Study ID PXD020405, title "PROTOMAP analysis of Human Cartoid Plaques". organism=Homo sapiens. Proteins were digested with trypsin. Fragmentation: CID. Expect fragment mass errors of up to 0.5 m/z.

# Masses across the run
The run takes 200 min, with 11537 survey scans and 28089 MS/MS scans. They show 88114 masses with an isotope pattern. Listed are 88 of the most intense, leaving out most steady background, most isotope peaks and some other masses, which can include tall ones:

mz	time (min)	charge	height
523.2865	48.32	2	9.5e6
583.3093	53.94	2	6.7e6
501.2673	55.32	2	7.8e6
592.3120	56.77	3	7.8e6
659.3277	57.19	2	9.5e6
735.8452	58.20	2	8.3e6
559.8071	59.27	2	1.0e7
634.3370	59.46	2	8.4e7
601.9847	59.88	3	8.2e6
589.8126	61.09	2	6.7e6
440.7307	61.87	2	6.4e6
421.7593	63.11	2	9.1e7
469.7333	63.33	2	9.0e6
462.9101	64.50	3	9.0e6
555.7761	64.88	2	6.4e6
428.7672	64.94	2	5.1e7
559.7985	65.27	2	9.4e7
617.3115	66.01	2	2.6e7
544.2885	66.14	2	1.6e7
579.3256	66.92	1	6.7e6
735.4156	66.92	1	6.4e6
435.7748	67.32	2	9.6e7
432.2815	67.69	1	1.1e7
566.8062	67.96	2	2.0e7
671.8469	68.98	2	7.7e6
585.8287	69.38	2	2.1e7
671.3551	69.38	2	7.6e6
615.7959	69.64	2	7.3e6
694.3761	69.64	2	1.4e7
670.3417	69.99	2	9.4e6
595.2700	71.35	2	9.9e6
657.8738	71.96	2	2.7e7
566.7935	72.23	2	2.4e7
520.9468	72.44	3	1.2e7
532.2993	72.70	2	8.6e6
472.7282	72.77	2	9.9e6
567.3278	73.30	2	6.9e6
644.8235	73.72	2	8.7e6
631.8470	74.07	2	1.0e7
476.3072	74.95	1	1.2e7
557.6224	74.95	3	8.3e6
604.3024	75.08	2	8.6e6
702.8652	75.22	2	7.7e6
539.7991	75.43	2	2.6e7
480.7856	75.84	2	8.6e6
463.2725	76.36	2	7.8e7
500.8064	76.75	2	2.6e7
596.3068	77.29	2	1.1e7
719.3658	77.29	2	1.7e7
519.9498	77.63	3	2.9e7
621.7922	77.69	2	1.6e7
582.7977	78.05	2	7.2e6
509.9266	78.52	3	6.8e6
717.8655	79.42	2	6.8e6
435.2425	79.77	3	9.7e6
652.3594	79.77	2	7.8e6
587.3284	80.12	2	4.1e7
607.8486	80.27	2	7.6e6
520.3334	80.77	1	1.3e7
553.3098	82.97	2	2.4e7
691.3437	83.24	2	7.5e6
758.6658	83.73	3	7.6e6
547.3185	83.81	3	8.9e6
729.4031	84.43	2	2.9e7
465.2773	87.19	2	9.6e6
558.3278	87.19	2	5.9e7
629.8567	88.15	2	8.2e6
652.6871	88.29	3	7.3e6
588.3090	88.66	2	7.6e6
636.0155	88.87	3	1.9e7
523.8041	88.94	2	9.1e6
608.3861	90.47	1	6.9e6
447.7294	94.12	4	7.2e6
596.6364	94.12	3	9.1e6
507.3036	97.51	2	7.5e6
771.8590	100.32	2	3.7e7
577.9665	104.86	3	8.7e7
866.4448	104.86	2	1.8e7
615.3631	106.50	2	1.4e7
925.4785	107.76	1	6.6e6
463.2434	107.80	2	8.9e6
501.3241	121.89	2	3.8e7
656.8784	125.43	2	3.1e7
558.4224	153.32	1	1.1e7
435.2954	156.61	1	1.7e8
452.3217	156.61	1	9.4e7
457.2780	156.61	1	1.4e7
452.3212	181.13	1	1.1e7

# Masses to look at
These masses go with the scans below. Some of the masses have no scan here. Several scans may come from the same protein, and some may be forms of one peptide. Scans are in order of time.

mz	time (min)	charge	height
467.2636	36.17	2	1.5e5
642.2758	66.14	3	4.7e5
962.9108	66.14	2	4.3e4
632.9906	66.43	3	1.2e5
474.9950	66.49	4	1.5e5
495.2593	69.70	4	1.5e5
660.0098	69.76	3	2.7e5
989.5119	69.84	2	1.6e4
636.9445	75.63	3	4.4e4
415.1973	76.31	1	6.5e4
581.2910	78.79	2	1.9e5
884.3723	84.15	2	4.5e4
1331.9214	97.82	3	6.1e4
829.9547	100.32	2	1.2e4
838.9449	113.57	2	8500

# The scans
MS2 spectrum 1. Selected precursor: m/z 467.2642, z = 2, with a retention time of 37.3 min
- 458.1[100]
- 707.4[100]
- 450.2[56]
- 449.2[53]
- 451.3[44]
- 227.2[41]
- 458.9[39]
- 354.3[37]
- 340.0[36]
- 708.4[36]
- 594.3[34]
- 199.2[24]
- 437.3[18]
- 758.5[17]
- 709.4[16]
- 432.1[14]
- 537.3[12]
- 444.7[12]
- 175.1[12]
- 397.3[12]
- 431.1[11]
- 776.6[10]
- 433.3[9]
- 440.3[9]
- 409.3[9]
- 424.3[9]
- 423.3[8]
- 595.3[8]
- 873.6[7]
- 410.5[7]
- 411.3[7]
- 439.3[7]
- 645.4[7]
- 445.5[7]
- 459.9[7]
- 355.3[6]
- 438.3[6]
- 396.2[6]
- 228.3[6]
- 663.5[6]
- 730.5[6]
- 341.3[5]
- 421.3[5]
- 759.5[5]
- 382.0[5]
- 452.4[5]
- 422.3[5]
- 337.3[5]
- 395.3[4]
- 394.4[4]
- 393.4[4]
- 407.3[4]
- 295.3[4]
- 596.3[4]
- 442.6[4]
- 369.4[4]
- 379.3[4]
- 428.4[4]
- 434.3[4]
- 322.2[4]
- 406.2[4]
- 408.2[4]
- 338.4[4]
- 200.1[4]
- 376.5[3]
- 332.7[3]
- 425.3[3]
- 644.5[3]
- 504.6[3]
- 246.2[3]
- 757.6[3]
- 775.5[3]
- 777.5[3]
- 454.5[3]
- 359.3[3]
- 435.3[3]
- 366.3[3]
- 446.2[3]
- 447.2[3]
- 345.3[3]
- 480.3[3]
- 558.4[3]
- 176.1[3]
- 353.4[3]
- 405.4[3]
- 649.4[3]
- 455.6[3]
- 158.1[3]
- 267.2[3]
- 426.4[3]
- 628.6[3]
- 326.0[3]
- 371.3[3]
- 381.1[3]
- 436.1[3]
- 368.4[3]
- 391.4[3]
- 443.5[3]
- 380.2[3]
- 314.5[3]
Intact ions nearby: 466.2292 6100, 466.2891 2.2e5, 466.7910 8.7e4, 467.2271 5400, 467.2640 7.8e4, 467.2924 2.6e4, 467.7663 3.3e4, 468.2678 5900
Best hit: IILGGSM(+15.99)AR (confidence 99%)
From: Thrombospondin-3 (THBS3, P49746)
Assignments: y1-NH3 158.1, y1 175.1, a2 199.2, b2 227.2, y2 246.2, b3-H2O 322.2, y7^2 354.3, b4-H2O 379.3, b4 397.3, parent-H2O^2 458.1, y5 537.3, y6 594.3, y6 isotope 595.3, y7 707.4, y7 isotope 708.4

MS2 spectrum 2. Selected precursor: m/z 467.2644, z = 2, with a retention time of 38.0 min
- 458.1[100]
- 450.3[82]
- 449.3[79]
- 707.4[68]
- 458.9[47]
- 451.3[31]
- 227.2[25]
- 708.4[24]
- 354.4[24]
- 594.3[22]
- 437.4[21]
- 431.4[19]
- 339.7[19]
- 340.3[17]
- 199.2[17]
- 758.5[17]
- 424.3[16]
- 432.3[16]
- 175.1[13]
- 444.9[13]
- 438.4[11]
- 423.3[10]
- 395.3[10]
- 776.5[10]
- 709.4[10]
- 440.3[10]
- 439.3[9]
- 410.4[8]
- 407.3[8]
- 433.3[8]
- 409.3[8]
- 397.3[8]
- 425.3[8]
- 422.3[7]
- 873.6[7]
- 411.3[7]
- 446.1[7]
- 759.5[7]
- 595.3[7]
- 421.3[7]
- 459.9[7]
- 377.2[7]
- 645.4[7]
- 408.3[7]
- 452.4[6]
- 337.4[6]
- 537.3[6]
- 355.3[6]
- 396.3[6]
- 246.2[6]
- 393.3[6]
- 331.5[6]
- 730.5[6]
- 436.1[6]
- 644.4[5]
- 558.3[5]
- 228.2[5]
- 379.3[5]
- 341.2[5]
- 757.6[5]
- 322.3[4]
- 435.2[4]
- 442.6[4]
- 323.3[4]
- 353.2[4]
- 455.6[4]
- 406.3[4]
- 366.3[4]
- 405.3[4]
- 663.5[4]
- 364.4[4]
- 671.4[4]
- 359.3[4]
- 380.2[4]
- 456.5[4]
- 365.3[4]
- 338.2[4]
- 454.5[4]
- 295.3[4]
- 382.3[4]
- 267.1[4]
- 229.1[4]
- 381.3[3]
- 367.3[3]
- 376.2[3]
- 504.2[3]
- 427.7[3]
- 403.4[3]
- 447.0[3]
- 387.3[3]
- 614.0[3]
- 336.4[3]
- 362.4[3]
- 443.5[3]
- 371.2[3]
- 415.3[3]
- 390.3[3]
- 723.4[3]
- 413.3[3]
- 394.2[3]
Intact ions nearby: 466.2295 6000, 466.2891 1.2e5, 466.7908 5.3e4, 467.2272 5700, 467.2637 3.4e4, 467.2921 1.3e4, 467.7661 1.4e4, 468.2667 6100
The same precursor as scan 1. The peaks in common include that scan's b2, b4, y1, y2, y5, y6, y7 and y7^2.
Best hit: IILGGSM(+15.99)AR (confidence 99%)
From: Thrombospondin-3 (THBS3, P49746)
Assignments: y1 175.1, a2 199.2, b2 227.2, y2 246.2, b3-H2O 322.3, b3 340.3, y7^2 354.4, b4-H2O 379.3, y3 393.3, b4 397.3, parent-H2O^2 458.1, y5 537.3, y6 594.3, y6 isotope 595.3, y7 707.4, y7 isotope 708.4

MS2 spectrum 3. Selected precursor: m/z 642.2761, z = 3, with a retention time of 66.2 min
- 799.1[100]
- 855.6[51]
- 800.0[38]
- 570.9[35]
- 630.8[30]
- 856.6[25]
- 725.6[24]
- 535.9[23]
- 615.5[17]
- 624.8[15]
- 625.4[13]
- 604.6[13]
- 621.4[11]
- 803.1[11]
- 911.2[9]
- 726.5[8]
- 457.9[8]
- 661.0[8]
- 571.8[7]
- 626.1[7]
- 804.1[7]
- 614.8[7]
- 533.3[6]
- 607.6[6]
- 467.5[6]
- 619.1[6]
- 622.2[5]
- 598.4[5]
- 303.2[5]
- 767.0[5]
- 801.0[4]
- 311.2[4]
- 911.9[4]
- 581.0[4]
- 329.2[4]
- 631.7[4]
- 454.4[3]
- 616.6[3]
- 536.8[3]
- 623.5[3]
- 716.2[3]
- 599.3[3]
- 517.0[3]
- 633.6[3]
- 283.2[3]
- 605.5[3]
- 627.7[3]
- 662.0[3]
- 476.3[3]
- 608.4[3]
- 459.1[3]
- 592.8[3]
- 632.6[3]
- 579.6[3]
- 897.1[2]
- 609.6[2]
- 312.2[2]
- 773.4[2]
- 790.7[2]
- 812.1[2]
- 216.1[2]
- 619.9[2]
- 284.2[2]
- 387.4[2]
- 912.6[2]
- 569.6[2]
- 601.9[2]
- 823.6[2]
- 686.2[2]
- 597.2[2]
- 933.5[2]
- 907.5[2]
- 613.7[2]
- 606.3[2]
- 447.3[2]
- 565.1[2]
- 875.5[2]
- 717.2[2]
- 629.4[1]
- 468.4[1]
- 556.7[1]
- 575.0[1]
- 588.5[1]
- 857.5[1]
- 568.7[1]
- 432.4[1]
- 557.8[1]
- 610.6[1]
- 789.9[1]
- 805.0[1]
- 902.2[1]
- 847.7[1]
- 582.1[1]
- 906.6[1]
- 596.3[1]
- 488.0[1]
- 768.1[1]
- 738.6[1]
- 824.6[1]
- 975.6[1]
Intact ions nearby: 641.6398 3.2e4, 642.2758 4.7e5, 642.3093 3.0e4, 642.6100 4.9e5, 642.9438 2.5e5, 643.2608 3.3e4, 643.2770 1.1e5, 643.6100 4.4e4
Best hit: NTIM(+15.99)EC(+57.02)QVC(+57.02)GFHEQR (confidence 99%)
From: Thrombospondin-3 (THBS3, P49746)
Assignments: b2 216.1, y2 303.2, b3 329.2, b4 476.3, y13^3 570.9, y9^2 581.0, y14^3 604.6, y10^2 661.0, y11^2 725.6, y6 773.4, y12^2 799.1, b13-H2O^2 803.1, y13^2 855.6

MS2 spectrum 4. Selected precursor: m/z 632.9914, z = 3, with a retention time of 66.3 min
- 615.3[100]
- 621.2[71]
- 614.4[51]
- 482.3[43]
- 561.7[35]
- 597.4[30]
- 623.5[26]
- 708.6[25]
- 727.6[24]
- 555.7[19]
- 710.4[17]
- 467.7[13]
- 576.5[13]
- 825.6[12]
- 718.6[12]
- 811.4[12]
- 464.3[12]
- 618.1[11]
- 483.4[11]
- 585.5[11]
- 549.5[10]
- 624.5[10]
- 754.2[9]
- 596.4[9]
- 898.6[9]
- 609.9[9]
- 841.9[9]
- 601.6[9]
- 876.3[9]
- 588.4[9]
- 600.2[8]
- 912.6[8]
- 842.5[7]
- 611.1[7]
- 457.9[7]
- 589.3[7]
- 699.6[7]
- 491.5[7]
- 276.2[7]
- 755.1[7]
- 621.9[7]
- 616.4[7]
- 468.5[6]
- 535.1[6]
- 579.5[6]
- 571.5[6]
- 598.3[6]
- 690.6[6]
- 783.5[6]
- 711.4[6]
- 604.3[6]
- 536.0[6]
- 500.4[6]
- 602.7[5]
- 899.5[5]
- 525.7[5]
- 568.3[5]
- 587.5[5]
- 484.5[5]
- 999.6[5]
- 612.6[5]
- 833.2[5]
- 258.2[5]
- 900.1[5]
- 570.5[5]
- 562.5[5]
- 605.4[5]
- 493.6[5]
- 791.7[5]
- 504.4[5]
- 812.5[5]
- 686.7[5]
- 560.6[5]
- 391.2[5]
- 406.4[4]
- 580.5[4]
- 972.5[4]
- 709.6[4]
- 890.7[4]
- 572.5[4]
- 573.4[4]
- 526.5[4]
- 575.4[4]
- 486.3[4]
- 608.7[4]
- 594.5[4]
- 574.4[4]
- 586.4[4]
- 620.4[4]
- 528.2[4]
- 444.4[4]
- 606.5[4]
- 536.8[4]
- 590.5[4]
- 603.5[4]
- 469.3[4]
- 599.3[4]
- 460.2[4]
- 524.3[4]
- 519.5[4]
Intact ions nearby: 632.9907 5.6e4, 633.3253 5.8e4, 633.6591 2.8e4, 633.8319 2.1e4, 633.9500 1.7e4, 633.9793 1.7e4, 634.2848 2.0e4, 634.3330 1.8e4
Best hit: VDTKPLEESSTLDPHTK (confidence 99%)
From: Nidogen-2 (NID2, Q14112)
Assignments: y4-H2O 464.3, y4 482.3, y4 isotope 483.4, y15^3 561.7, b11-H2O^2 585.5, y5 597.4, y5 isotope 598.3, y16^3 600.2, b13^2 708.6, y6 710.4, y6 isotope 711.4, y13-H2O^2 718.6, y13^2 727.6, b7 783.5, y7 811.4, y7 isotope 812.5, b15^2 825.6, y15^2 841.9, b16^2 876.3, y8 898.6, b8 912.6, b9 999.6

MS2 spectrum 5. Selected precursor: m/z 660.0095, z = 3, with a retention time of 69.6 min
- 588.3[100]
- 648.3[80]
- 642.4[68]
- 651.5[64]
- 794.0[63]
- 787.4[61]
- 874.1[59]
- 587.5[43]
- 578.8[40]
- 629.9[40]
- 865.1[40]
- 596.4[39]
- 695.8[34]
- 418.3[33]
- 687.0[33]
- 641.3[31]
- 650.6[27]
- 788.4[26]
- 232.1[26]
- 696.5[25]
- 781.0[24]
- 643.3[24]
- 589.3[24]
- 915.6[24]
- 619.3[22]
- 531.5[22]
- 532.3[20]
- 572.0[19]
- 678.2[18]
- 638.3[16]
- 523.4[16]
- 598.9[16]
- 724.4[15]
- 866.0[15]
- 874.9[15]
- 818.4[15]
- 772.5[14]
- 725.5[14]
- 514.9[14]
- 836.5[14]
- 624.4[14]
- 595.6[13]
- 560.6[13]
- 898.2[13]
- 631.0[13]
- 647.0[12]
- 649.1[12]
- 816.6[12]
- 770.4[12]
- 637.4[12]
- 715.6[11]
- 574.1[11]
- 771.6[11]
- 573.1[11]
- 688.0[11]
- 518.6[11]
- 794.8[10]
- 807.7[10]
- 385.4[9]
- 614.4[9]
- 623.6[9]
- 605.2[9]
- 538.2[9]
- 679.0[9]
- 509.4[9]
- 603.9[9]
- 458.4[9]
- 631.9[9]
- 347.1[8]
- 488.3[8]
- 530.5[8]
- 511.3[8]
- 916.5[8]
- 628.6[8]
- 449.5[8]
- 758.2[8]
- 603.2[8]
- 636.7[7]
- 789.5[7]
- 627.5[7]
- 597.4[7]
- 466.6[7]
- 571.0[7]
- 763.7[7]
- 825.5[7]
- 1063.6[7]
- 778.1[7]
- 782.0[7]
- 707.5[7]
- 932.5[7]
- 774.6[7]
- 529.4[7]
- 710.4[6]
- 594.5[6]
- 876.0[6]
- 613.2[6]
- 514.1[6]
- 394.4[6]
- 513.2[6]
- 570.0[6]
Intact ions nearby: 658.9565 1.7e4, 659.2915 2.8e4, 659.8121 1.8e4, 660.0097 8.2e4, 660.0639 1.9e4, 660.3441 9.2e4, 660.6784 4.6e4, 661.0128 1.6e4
Best hit: EDGKVHAVNLQQAGLADGR (confidence 99%)
From: Thrombospondin-3 (THBS3, P49746)
Assignments: y2 232.1, y3 347.1, y8^2 394.4, y4 418.3, y9^2 458.4, y5-H2O 513.2, y10^2 514.9, b5 529.4, y5 531.5, y11^2 572.0, y17^3 578.8, b11-H2O^2 587.5, y6 588.3, y6 isotope 589.3, b11^2 596.4, b12-H2O^2 651.5, b13-H2O^2 687.0, b13^2 695.8, b14^2 724.4, y8-NH3 770.4, b15^2 781.0, y8 787.4, y8 isotope 788.4, b16^2 816.6, b8-H2O 818.4, b8 836.5, b17-H2O^2 865.1, b17^2 874.1, y9 915.6, y9 isotope 916.5, b9-H2O 932.5, b10 1063.6

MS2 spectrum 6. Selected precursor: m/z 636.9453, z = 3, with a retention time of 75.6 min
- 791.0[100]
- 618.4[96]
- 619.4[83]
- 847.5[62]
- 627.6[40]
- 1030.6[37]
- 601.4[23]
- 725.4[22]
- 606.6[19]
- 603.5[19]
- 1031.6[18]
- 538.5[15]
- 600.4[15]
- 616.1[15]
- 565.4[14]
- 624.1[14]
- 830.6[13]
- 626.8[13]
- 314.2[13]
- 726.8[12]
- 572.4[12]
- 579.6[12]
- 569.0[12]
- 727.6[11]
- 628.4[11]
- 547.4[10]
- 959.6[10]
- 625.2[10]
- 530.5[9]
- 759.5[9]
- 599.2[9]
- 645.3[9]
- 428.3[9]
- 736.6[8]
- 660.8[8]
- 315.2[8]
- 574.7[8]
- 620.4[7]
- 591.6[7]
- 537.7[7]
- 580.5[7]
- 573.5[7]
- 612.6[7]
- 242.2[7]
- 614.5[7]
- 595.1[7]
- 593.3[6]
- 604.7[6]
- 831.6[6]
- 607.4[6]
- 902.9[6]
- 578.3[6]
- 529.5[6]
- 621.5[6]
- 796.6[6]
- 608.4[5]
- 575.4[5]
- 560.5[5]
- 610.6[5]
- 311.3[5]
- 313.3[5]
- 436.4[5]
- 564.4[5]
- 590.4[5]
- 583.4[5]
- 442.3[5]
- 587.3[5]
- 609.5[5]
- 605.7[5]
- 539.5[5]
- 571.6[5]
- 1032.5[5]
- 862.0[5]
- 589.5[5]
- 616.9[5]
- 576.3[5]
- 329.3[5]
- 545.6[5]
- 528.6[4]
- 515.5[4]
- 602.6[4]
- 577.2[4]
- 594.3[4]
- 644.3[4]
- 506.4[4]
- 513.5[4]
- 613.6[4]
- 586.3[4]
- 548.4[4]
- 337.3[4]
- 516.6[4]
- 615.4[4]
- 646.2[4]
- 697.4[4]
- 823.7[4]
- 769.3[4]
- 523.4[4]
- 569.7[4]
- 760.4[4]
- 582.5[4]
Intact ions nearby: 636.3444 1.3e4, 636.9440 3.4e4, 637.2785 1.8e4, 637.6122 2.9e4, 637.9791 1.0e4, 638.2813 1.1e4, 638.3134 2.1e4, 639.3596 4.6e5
Compared with scan 3, the neutral mass is about 15.99 Da lighter. Shared peaks include scan 3's b3 and y11^2. Moved by the same mass, divided by the ion's charge: that scan's y12^2 to 791.0, y13^2 to 847.5, y13^3 to 565.4, y14^3 to 599.2.
Best hit: NTIMEC(+57.02)QVC(+57.02)GFHEQR (confidence 95%)
From: Thrombospondin-3 (THBS3, P49746)
Assignments: b3 329.3, y13^3 565.4, b9^2 569.0, y14^3 599.2, y11^2 725.4, y12^2 791.0, y13^2 847.5

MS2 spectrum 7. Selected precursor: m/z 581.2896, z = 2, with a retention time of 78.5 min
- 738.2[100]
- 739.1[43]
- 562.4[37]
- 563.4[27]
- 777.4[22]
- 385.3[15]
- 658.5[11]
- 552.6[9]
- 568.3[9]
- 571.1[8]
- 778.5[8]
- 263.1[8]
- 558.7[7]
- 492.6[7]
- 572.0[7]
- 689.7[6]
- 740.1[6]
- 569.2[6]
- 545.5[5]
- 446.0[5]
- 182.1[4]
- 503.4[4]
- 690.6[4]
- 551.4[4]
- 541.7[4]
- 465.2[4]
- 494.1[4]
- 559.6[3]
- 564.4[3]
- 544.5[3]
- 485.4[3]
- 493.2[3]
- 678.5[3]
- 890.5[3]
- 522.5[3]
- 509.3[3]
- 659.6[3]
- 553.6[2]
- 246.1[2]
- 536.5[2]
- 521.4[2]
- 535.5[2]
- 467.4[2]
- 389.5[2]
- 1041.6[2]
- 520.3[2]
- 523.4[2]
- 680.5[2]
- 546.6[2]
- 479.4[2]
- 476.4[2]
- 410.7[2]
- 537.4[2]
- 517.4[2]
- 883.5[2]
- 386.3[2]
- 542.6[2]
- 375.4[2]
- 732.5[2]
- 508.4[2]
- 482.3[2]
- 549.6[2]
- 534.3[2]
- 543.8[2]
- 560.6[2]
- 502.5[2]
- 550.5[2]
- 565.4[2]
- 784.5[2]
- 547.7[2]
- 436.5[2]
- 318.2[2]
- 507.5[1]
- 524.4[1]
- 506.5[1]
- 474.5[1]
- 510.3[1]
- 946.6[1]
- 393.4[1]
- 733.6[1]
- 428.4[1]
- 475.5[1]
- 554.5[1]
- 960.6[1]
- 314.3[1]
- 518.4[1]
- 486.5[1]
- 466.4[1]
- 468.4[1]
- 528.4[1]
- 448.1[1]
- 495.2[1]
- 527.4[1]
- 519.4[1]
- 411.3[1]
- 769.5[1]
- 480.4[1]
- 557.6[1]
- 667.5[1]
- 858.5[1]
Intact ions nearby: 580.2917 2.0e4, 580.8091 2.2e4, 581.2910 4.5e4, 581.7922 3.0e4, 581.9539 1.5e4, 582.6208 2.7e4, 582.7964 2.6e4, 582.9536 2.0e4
Best hit: C(+71.04)PLPGTEAFR (confidence 30%)
From: Latent-transforming growth factor beta-binding protein 2 (LTBP2, Q14767), if the peptide is right
Assignments: b3 385.3, b3 isotope 386.3, y4 522.5, y7 777.4, y7 isotope 778.5, y8 890.5

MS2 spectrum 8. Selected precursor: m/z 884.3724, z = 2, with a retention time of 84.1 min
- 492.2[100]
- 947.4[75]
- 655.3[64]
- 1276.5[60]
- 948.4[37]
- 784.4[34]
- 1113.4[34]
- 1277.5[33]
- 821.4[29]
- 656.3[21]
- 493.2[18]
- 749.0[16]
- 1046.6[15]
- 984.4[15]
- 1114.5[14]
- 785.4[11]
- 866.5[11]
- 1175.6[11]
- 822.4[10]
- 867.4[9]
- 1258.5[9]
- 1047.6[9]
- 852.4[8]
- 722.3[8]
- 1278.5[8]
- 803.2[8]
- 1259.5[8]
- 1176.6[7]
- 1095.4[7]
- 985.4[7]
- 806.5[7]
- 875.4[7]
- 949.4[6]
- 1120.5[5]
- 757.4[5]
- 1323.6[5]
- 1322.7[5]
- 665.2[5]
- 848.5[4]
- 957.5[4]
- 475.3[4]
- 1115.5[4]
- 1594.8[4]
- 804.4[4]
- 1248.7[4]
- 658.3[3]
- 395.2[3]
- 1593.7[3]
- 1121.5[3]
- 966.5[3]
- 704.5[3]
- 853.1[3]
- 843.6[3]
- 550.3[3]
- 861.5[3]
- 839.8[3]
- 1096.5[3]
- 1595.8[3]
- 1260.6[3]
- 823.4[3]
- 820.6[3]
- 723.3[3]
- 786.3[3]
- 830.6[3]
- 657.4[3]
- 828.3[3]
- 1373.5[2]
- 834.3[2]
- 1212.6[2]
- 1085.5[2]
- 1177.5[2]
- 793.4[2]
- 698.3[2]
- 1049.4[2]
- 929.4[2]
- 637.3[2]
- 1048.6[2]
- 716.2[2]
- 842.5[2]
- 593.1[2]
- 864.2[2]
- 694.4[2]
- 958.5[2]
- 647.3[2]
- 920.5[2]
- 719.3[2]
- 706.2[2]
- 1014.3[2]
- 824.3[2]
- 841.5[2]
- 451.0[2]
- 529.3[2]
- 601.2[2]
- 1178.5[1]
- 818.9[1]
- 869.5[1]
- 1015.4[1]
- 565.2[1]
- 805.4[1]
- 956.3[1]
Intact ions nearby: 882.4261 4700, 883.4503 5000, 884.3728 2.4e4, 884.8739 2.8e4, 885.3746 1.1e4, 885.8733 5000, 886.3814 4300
Best hit: GVDC(+71.04)M(+15.99)EVYEYPGYR (confidence 90%)
From: Thrombospondin-3 (THBS3, P49746)
Assignments: y3 395.2, y4-NH3 475.3, y4 492.2, y4 isotope 493.2, y5-H2O 637.3, y5 655.3, y5 isotope 656.3, b6 722.3, b6 isotope 723.3, y11^2 749.0, y6 784.4, y6 isotope 785.4, b7-H2O 803.2, b7-H2O isotope 804.4, y12^2 806.5, b7 821.4, b7 isotope 822.4, parent-H2O^2 875.4, y7-H2O 929.4, y7 947.4, y7 isotope 948.4, b8-H2O 966.5, b8 984.4, b8 isotope 985.4, y8 1046.6, y8 isotope 1047.6, b9-H2O 1095.4, b9-H2O isotope 1096.5, b9 1113.4, b9 isotope 1114.5, y9 1175.6, y9 isotope 1176.6, b10-H2O 1258.5, b10-H2O isotope 1259.5, b10 1276.5, b10 isotope 1277.5, y10 1322.7, y10 isotope 1323.6, b11 1373.5

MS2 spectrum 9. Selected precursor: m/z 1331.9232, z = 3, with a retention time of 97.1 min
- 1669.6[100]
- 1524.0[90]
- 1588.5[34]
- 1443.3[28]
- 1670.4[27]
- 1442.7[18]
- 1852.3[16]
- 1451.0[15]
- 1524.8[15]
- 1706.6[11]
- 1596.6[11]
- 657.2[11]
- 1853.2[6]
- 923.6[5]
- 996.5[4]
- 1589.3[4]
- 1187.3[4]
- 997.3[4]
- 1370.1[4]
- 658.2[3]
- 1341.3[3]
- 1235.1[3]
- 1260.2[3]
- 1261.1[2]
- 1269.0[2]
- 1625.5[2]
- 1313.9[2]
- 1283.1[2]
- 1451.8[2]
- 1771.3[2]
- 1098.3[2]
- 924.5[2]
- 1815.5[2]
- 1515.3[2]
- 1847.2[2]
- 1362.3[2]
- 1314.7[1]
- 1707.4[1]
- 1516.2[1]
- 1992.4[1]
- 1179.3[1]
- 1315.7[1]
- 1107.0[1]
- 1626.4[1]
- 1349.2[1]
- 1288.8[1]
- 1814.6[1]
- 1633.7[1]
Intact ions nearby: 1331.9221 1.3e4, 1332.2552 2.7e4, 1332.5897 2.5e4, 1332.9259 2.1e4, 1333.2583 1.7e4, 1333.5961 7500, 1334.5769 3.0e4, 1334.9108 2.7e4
Best hit: unidentified

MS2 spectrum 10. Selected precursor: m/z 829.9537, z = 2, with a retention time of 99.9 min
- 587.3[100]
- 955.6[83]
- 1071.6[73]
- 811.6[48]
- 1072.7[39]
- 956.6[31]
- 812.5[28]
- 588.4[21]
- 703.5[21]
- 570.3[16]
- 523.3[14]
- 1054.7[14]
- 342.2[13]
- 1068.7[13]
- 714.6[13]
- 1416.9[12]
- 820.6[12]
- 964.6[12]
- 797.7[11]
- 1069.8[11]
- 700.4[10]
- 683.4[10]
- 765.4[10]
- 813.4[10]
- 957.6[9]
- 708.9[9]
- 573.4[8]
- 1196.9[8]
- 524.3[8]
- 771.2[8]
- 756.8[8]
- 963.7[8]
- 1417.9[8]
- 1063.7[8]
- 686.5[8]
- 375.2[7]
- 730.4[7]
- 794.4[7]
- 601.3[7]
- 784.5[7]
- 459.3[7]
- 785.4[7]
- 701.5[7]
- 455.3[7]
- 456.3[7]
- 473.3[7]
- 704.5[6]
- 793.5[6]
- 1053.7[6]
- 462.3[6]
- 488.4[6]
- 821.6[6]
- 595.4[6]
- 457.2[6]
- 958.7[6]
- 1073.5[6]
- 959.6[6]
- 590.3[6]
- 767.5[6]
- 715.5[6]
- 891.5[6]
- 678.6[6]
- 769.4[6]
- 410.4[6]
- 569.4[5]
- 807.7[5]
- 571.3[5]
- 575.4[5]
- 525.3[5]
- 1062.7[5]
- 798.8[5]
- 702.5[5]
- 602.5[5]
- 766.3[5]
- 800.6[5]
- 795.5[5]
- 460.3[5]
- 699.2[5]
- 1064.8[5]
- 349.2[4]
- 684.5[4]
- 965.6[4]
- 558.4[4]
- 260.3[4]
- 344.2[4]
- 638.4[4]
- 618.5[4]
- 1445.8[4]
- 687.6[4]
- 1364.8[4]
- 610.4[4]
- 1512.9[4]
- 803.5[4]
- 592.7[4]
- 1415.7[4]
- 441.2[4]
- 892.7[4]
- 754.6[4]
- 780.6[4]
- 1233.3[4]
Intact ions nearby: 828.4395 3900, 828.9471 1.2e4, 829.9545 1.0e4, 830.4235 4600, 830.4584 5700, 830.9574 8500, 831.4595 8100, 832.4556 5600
Best hit: LQGYQLPSALPPVM(+15.99)K with an M+1 precursor (confidence 65%) / LQGYQLPSALP(+15.99)PVMK with an M+1 precursor (confidence 25%) / LQGYQLPSALPP(+15.99)VMK with an M+1 precursor (confidence 5%)
The doubt is over which residue is modified.
From: Intersectin-1 (ITSN1, Q15811)
Assignments for the leading candidate: y3-H2O 375.2, b4 462.3, y4-NH3 473.3, y5-H2O 569.4, y5-NH3 570.3, y5-NH3 isotope 571.3, b5-NH3 573.4, y5 587.3, y5 isotope 588.4, b5 590.3, y6-NH3 683.4, y6-NH3 isotope 684.5, b6-NH3 686.5, b6-NH3 isotope 687.6, y6 700.4, b6 703.5, b6 isotope 704.5, y13^2 708.9, b7 800.6, parent-H2O^2 820.6, y9 955.6, y9 isotope 956.6, b10-H2O 1053.7, b10-NH3 1054.7, y10 1068.7, y10 isotope 1069.8, b10 1071.6, b10 isotope 1072.7, y11 1196.9, b13 1364.8, y13 1416.9, y13 isotope 1417.9

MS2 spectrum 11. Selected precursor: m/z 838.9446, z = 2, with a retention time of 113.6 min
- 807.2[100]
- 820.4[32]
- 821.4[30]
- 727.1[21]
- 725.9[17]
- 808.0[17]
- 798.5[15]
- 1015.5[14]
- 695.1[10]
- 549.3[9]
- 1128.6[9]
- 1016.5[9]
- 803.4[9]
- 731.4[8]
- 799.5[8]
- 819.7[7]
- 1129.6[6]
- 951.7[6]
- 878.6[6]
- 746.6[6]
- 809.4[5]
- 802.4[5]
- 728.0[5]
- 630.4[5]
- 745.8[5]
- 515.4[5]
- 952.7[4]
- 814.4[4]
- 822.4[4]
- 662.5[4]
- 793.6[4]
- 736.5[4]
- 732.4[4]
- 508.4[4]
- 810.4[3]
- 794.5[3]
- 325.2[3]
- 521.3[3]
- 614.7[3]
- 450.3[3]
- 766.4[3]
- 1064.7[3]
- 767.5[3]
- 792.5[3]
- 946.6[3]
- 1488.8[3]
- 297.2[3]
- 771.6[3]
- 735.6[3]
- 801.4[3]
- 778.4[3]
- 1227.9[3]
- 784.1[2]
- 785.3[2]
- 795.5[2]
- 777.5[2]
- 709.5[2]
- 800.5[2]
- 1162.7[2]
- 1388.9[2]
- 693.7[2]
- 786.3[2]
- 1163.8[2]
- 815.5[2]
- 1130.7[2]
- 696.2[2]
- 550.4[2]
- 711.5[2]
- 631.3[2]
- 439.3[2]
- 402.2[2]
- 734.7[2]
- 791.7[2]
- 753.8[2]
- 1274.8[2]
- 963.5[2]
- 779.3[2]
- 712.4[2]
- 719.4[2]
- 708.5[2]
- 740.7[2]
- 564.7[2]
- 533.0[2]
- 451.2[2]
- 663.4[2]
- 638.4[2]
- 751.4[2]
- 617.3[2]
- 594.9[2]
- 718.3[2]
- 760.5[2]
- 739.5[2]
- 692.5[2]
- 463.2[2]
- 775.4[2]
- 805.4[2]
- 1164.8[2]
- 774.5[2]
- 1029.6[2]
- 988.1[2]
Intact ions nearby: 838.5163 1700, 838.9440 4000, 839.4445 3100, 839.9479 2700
Best hit: (-17.03)-QLPQVLHM(+15.99)SELLNR (confidence 99%)
From: Superkiller complex protein 2 (SKIC2, Q15477)
Assignments: y3 402.2, b4 450.3, y4 515.4, a5 521.3, b5 549.3, b5 isotope 550.4, b6 662.5, b6 isotope 663.4, b12^2 695.1, y12^2 727.1, y6 731.4, y6 isotope 732.4, b7 799.5, b7 isotope 800.5, y7 878.6, b8 946.6, y8 1015.5, y9 1128.6, y9 isotope 1129.6, b10 1162.7

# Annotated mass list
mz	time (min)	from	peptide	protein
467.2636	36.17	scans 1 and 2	IILGGSM(+15.99)AR	THBS3
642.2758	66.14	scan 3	NTIM(+15.99)EC(+57.02)QVC(+57.02)GFHEQR	THBS3
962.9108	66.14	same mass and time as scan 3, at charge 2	NTIM(+15.99)EC(+57.02)QVC(+57.02)GFHEQR	THBS3
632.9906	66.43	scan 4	VDTKPLEESSTLDPHTK	NID2
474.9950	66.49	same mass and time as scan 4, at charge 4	VDTKPLEESSTLDPHTK	NID2
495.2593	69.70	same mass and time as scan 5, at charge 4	EDGKVHAVNLQQAGLADGR	THBS3
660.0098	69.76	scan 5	EDGKVHAVNLQQAGLADGR	THBS3
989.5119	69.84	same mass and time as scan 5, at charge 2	EDGKVHAVNLQQAGLADGR	THBS3
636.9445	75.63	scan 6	NTIMEC(+57.02)QVC(+57.02)GFHEQR	THBS3
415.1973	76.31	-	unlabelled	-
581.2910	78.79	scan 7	C(+71.04)PLPGTEAFR (only a guess)	LTBP2, if the peptide is right
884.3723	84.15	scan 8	GVDC(+71.04)M(+15.99)EVYEYPGYR	THBS3
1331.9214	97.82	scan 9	unlabelled	-
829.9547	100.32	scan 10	LQGYQLPSALPPVM(+15.99)K with an M+1 precursor (site uncertain)	ITSN1
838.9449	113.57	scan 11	(-17.03)-QLPQVLHM(+15.99)SELLNR	SKIC2

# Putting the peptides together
- Scans 1, 2, 3, 5, 6 and 8: 4 peptides of Thrombospondin-3 (THBS3, P49746). These scans cover residues 103-121, 189-197, 261-275 and 286-299 of its 956 residues.